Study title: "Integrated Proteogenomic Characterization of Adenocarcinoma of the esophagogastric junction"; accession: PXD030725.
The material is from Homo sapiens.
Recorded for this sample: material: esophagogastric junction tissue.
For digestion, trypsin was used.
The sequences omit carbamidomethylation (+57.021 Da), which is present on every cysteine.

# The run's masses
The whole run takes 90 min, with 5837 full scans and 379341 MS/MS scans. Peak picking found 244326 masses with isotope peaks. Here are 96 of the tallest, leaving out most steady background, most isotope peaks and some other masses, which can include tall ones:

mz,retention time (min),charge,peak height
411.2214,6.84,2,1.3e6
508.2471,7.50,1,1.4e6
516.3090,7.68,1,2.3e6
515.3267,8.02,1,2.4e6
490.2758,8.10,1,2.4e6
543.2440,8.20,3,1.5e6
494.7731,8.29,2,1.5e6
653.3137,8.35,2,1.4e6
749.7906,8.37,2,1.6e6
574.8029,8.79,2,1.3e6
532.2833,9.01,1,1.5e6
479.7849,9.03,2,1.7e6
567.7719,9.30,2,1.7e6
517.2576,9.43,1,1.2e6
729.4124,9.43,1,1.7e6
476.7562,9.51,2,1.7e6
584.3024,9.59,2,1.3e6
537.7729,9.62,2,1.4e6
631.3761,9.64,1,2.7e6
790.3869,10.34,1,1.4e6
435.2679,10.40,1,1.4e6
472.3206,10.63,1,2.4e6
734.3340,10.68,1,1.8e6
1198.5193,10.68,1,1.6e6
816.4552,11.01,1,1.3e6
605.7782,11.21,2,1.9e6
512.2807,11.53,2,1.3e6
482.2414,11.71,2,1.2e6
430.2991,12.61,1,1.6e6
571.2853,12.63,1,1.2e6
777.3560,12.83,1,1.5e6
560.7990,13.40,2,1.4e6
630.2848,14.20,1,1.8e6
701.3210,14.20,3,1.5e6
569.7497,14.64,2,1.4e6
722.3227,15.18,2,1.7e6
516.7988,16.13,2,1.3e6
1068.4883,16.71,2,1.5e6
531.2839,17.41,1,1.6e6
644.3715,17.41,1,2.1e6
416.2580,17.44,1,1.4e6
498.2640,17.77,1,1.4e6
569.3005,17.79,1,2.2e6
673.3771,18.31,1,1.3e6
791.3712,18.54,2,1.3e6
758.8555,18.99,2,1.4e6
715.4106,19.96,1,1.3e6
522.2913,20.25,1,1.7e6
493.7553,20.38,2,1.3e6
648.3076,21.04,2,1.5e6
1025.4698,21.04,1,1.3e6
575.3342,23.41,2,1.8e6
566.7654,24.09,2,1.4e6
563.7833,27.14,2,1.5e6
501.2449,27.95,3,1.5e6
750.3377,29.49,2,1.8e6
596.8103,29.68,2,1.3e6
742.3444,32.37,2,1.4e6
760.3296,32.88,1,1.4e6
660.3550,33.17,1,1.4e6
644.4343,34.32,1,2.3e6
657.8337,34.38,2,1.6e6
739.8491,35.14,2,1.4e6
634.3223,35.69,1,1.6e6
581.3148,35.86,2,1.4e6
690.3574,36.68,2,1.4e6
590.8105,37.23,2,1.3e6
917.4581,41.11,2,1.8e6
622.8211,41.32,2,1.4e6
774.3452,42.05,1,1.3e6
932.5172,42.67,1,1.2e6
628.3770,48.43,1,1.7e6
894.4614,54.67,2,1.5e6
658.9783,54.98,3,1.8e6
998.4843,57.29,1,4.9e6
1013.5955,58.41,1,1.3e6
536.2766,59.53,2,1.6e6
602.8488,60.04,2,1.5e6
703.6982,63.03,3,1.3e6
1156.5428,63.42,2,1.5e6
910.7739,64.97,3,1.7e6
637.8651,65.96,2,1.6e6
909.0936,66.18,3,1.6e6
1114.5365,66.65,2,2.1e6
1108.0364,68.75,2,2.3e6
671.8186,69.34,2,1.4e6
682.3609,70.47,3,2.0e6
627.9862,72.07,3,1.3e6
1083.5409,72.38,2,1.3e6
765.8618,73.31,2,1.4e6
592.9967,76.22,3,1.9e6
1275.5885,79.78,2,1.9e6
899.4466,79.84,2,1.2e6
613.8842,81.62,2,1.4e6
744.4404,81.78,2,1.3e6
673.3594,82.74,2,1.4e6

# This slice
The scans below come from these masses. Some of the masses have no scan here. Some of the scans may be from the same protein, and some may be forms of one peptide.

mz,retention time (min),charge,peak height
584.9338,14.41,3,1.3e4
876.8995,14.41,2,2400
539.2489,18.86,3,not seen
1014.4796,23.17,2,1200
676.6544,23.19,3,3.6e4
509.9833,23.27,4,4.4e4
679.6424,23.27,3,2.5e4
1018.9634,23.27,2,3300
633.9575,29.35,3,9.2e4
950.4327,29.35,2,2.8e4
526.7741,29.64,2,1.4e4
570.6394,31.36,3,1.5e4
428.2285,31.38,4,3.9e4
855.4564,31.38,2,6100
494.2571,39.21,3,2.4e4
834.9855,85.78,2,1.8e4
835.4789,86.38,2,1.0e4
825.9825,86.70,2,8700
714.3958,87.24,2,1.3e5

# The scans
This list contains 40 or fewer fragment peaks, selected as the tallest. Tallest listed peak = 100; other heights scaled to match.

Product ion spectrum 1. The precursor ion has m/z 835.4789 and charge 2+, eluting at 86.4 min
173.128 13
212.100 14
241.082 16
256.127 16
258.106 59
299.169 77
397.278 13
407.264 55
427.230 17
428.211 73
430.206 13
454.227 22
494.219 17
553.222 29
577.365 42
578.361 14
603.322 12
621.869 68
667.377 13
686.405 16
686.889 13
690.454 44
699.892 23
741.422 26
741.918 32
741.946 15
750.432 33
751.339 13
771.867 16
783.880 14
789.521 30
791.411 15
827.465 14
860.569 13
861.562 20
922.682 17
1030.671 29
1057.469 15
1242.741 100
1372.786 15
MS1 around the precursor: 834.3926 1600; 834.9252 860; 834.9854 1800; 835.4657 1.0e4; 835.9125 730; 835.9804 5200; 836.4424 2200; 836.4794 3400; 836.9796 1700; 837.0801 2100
Top candidate: AVQQ[+0.9840]PDGLAVLGIFLK
Match probability: 80%
Next best: AVQQPDGLAVLGIFLK picked at isotope +1, 20%
A deamidated peptide is hard to tell from a heavier isotope of the unmodified one.
Protein: Carbonic anhydrase 2 (CA2, P00918)
Peak labels (first sequence):
258.106	internal QQ[+0.9840]
299.169	b3
397.278	internal LAVL
407.264	y3
428.211	b4
454.227	internal VQQ[+0.9840]P
577.365	y5
621.869	y12^2
686.405	y13^2
690.454	y6
741.422	y14-H2O^2
741.918	y14-NH3^2
750.432	y14^2
789.521	y7
860.569	y8
1030.671	y10
1242.741	y12

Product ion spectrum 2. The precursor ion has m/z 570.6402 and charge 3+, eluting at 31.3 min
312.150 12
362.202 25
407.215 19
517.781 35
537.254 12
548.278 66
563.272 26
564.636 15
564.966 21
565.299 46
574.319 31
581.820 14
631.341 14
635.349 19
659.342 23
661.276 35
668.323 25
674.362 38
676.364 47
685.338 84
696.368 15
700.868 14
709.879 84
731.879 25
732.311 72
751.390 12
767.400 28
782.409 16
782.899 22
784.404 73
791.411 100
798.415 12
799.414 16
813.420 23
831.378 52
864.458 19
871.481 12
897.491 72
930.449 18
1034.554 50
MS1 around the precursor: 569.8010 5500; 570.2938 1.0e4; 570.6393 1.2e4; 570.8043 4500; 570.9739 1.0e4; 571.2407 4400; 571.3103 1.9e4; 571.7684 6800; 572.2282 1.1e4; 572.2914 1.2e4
Top candidate: KYAAELHLVHWNTK
Match probability: 99%
Next best: none found
Protein: Carbonic anhydrase 2 (CA2, P00918)
Peak labels:
362.202	y3
407.215	b7^2
517.781	y8^2
537.254	internal VHWN
548.278	y4
563.272	b5
564.636	prec-H2O^3
564.966	prec-NH3^3
574.319	y9^2
581.820	b10^2
659.342	b6-NH3
668.323	y5-NH3
674.362	y11^2
676.364	b6
685.338	y5
700.868	y12-H2O^2
709.879	y12^2
731.879	b12^2
782.409	b13^2
782.899	y13-NH3^2
784.404	y6
791.411	y13^2
813.420	b7
897.491	y7
1034.554	y8

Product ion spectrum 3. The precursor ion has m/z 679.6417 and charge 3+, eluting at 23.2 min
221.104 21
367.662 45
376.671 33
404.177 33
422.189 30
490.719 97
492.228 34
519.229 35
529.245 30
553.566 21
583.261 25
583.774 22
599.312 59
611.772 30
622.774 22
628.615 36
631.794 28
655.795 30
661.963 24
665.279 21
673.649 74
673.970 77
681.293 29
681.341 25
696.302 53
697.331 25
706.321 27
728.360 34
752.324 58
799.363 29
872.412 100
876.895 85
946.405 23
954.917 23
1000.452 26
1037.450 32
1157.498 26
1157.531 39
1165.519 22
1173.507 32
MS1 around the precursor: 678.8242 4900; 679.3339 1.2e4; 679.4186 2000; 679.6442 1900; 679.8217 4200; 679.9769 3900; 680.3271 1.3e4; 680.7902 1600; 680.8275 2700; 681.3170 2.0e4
Top candidate: HFHWGSLDGQGSEHTVDK
Match probability: 99%
Next best: none found
Protein: Carbonic anhydrase 2 (CA2, P00918)
Peak labels:
367.662	b6-H2O^2
376.671	b6^2
404.177	b3-H2O
422.189	b3
490.719	b8^2
492.228	y9-NH3^2
519.229	b9^2
529.245	y10^2
583.261	b10^2
599.312	y5
611.772	b11^2
673.649	prec-H2O^3
673.970	prec-NH3^3
706.321	y14-H2O^2
728.360	y6
752.324	b6
799.363	y15-H2O^2
872.412	y8
876.895	y16^2
1000.452	y9
1037.450	b9
1165.519	b10

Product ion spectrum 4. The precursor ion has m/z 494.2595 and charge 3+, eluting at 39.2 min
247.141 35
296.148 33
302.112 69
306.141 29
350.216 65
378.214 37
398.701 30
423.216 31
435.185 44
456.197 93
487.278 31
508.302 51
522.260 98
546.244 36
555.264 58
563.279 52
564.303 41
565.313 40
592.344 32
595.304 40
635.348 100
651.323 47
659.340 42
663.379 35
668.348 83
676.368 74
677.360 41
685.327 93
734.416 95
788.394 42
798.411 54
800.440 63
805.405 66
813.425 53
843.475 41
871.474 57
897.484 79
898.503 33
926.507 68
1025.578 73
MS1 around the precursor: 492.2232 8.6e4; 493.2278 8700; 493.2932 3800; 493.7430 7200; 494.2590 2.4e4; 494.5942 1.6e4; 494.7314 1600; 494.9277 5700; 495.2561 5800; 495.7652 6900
Relative to scan 2, this peptide measures about 229.14 Da lighter. Recurring here: scan 2's b5, b6 and b7. Moved by the same mass, divided by the ion's charge: scan 2's y5 to 456.197 (y3 here), y6 to 555.264 (y4 here), y7 to 668.348 (y5 here), y8 to 805.405 (y6 here), y12^2 to 595.304 (y10^2 here).
Top candidate: KYAAELHLVHWN
Match probability: 99%
Next best: none found
Protein: Carbonic anhydrase 2 (CA2, P00918) (or a close relative)
Peak labels:
302.112	y2-NH3
306.141	internal YAA
350.216	internal HLV
398.701	b7-NH3^2
435.185	internal YAAE
456.197	y3
487.278	internal HLVH
555.264	y4
563.279	b5
595.304	y10^2
651.323	y5-NH3
659.340	b6-NH3
668.348	y5
676.368	b6
805.405	y6
813.425	b7
926.507	b8
1025.578	b9

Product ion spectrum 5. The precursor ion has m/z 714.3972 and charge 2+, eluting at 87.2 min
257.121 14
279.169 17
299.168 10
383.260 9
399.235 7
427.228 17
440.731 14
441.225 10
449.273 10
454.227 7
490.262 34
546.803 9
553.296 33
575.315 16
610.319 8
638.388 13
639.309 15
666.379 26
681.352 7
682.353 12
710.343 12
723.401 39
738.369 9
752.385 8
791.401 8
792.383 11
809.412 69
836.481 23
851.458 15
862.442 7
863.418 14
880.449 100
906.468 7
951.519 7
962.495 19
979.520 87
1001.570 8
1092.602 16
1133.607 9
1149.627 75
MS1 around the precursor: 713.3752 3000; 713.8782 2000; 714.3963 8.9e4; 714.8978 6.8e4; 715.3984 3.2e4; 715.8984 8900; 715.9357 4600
Top candidate: AVQQPDGLAVLGIF
Match probability: 99%
Next best: none found
Protein: Carbonic anhydrase 2 (CA2, P00918)
Peak labels:
257.121	internal QQ
279.169	y2
299.168	b3
399.235	a4
427.228	b4
449.273	y4
454.227	internal PDGLA
553.296	internal PDGLAV
639.309	b6
791.401	b8-H2O
792.383	b8-NH3
809.412	b8
862.442	b9-H2O
863.418	b9-NH3
880.449	b9
951.519	a10
962.495	b10-NH3
979.520	b10
1001.570	y10
1092.602	b11
1149.627	b12

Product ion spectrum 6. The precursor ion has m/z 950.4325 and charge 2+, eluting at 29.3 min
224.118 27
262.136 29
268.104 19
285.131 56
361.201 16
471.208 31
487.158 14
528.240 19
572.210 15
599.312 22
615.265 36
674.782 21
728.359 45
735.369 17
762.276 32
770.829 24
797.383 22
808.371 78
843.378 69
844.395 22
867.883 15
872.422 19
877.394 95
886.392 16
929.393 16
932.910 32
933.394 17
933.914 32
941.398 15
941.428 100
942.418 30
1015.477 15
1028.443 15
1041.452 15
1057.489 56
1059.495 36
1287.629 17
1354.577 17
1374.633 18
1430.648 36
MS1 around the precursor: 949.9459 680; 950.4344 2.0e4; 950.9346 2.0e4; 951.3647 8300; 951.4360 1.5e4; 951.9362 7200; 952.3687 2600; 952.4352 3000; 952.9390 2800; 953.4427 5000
Compared with scan 3, this peptide measures about 137.05 Da lighter. The peaks in common include that scan's y5 and y8. Moved by the same mass, divided by the ion's charge: that scan's b3 to 285.131 (b2 here), b6 to 615.265 (b5 here), b10 to 1028.443 (b9 here), y16^2 to 808.371 (y15^2 here).
Top candidate: FHWGSLDGQGSEHTVDK
Match probability: 99%
Next best: none found
Protein: Carbonic anhydrase 2 (CA2, P00918)
Peak labels:
262.136	y2
285.131	b2
471.208	b3
528.240	b4
599.312	y5
615.265	b5
728.359	b6
797.383	y7-H2O
808.371	y15^2
843.378	b7
867.883	y16-H2O^2
872.422	y8
877.394	b16^2
941.428	prec-H2O^2
1028.443	b9
1057.489	y10

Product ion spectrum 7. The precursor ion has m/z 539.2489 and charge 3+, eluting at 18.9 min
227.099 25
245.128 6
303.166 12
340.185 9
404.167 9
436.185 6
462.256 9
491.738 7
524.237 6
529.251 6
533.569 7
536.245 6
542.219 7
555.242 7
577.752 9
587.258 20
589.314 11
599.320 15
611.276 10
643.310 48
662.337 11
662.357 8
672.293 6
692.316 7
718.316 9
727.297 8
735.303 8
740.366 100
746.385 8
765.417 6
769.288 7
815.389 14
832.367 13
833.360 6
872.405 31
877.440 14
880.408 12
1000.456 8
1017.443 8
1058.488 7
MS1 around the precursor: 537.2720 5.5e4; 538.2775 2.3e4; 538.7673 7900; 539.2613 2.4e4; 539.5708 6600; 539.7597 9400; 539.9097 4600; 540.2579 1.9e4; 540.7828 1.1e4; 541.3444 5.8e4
Relative to scan 3, the neutral mass is about 421.18 Da lighter. Recurring here: scan 3's y5, y8, y9 and y10^2.
Top candidate: WGSLDGQGSEHTVDK
Match probability: 99%
Next best: none found
Protein: Carbonic anhydrase 2 (CA2, P00918)
Peak labels:
462.256	y4
491.738	y9-H2O^2
529.251	y10^2
533.569	prec-NH3^3
577.752	b11^2
599.320	y5
643.310	y12^2
727.297	b7-NH3
815.389	y7
872.405	y8
1000.456	y9
1017.443	b10

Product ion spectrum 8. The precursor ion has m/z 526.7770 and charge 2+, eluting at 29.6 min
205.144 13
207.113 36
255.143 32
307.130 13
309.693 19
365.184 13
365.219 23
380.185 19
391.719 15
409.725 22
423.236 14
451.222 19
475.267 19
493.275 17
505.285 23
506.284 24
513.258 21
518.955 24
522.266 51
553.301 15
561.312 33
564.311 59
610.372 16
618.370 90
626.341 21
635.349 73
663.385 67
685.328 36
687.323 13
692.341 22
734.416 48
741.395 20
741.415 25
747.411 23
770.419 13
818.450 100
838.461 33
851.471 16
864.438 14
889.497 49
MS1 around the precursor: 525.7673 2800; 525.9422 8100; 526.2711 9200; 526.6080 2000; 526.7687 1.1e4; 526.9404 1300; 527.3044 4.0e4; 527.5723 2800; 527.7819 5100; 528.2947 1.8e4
Top candidate: YAAELHLVH
Match probability: 99%
Next best: none found
Protein: Carbonic anhydrase 2 (CA2, P00918) (or a close relative)
Peak labels:
207.113	a2
255.143	y2
309.693	y5^2
409.725	y7^2
493.275	internal ELHL
505.285	y4
618.370	y5
685.328	b6
747.411	y6
818.450	y7
889.497	y8

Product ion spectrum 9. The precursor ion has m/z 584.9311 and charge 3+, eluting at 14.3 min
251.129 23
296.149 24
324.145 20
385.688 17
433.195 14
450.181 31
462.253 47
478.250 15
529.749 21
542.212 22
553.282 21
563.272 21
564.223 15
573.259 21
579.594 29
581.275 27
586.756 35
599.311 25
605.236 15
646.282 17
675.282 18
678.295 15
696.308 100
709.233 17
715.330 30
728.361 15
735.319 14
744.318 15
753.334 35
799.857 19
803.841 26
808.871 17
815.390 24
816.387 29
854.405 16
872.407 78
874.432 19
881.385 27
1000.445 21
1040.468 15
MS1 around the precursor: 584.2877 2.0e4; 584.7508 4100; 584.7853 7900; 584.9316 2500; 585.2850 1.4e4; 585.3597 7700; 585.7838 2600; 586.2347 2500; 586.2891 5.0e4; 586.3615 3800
Compared with scan 7, this peptide measures about 137.05 Da heavier. Shared peaks include that scan's y4, y5, y7 and y8. Moved by the same mass, divided by the ion's charge: scan 7's b11^2 to 646.282 (b12^2 here).
Top candidate: HWGSLDGQGSEHTVDK
Match probability: 99%
Next best: none found
Protein: Carbonic anhydrase 2 (CA2, P00918)
Peak labels:
296.149	a2
324.145	b2
450.181	b4-H2O
462.253	y4
553.282	a5
563.272	b5-H2O
581.275	b5
586.756	y11^2
599.311	y5
646.282	b12^2
678.295	b6-H2O
696.308	b6
715.330	y14^2
728.361	y6
735.319	b7-H2O
753.334	b7
799.857	y15-NH3^2
803.841	b15^2
815.390	y7
854.405	y8-H2O
872.407	y8
881.385	b8
1040.468	y10-NH3

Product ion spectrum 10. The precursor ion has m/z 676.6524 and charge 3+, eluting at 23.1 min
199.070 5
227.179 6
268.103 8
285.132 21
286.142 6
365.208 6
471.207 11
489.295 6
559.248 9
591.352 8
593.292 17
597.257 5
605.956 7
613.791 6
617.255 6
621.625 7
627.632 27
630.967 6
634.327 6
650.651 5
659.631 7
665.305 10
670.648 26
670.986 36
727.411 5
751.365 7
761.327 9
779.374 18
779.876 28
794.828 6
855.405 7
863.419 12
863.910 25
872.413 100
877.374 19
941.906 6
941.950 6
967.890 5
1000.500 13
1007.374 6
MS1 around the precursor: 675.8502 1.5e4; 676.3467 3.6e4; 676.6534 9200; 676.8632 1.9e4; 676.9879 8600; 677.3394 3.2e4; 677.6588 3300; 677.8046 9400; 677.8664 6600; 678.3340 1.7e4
Relative to scan 6, the neutral mass is about 128.08 Da heavier. The peaks in common include scan 6's b2, b3 and b16^2. Shifted by that mass, divided by the ion's charge: scan 6's y5 to 727.411 (y6 here), y8 to 1000.500 (y9 here), y15^2 to 872.413 (y16^2 here).
Top candidate: FHWGSLDGQGSEHTVDKK
Match probability: 90%
Next best: none found
Protein: Carbonic anhydrase 2 (CA2, P00918)
Peak labels:
285.132	b2
471.207	b3
489.295	y4
593.292	y11^2
597.257	b5-H2O
627.632	y17^3
670.648	prec-H2O^3
670.986	prec-NH3^3
727.411	y6
761.327	b14-H2O^2
779.374	y15^2
779.876	y15^2 M+1
863.419	y16-H2O^2
863.910	y16-NH3^2
872.413	y16^2
877.374	b16^2
1000.500	y9

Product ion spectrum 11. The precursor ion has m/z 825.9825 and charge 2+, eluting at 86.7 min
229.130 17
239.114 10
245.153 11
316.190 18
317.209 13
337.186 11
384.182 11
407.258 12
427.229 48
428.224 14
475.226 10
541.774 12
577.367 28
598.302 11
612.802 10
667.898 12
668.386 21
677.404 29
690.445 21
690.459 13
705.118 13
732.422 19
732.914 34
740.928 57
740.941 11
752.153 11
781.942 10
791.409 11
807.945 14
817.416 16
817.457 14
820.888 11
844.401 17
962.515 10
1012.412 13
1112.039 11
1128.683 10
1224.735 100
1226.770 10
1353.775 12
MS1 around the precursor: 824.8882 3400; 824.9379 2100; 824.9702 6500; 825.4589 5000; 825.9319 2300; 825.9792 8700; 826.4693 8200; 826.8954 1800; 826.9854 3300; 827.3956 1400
Top candidate: AVQQPD[-18.0106]GLAVLGIFLK
Match probability: 35%
Next best: none found
Protein: Carbonic anhydrase 2 (CA2, P00918), if the peptide is right
Peak labels:
407.258	y3
427.229	b4
577.367	y5
667.898	y13-H2O^2
668.386	y13-NH3^2
690.459	y6
732.422	y14-NH3^2
740.928	y14^2
781.942	y15-NH3^2
791.409	b8
817.457	prec-NH3^2
1224.735	y12

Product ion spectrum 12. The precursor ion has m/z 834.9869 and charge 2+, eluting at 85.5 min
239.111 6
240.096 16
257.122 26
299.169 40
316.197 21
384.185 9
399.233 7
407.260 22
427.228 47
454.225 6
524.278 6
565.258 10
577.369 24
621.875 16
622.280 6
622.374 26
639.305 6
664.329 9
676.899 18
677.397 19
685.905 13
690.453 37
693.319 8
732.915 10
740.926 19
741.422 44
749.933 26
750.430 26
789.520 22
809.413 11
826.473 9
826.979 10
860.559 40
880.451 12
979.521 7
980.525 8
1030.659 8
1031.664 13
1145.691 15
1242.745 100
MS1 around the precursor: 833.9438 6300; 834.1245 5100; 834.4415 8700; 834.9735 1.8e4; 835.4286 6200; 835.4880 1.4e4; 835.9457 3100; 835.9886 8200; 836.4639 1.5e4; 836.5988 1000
Compared with scan 5, this peptide measures about 241.18 Da heavier. Recurring here: scan 5's b3, b4, b6, b8, b9 and b10. Moved by the same mass: scan 5's y4 to 690.453 (y6 here), y10 to 1242.745 (y12 here).
Top candidate: AVQQPDGLAVLGIFLK
Match probability: 99%
Next best: none found
Protein: Carbonic anhydrase 2 (CA2, P00918)
Peak labels:
257.122	internal QQ
299.169	b3
399.233	a4
407.260	y3
427.228	b4
454.225	internal PDGLA
524.278	b5
577.369	y5
621.875	y12^2
622.280	b6-NH3
639.305	b6
676.899	y13-H2O^2
677.397	y13-NH3^2
685.905	y13^2
690.453	y6
740.926	y14-H2O^2
741.422	y14-NH3^2
749.933	y14^2
750.430	y14^2 M+1
789.520	y7
809.413	b8
826.473	prec-NH3^2
826.979	prec-NH3^2 M+1
860.559	y8
880.451	b9
979.521	b10
980.525	b10 M+1
1030.659	y10
1145.691	y11
1242.745	y12

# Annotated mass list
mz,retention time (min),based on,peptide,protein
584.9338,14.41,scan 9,HWGSLDGQGSEHTVDK,CA2
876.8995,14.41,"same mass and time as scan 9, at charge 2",HWGSLDGQGSEHTVDK,CA2
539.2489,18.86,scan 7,WGSLDGQGSEHTVDK,CA2
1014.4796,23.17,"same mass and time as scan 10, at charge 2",FHWGSLDGQGSEHTVDKK,CA2
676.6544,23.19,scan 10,FHWGSLDGQGSEHTVDKK,CA2
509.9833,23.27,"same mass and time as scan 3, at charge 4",HFHWGSLDGQGSEHTVDK,CA2
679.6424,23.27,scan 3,HFHWGSLDGQGSEHTVDK,CA2
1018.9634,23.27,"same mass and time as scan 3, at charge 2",HFHWGSLDGQGSEHTVDK,CA2
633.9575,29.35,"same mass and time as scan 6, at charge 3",FHWGSLDGQGSEHTVDK,CA2
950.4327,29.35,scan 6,FHWGSLDGQGSEHTVDK,CA2
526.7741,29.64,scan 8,YAAELHLVH,CA2 (or a close relative)
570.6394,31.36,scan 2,KYAAELHLVHWNTK,CA2
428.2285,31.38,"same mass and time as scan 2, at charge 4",KYAAELHLVHWNTK,CA2
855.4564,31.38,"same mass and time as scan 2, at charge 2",KYAAELHLVHWNTK,CA2
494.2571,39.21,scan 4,KYAAELHLVHWN,CA2 (or a close relative)
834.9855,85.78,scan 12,AVQQPDGLAVLGIFLK,CA2
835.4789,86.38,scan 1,AVQQ[+0.9840]PDGLAVLGIFLK (uncertain),CA2
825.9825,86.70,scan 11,AVQQPD[-18.0106]GLAVLGIFLK (only a guess),"CA2, if the peptide is right"
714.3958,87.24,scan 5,AVQQPDGLAVLGIF,CA2

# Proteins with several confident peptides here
- Scans 1, 2, 3, 4, 5, 6, 7, 8, 9, 10 and 12: 10 peptides of Carbonic anhydrase 2 (CA2, P00918). These scans cover residues 94-126 and 133-148 of its 260 residues. 2 of the peptides could also come from a close relative. Scan 11 may belong here too.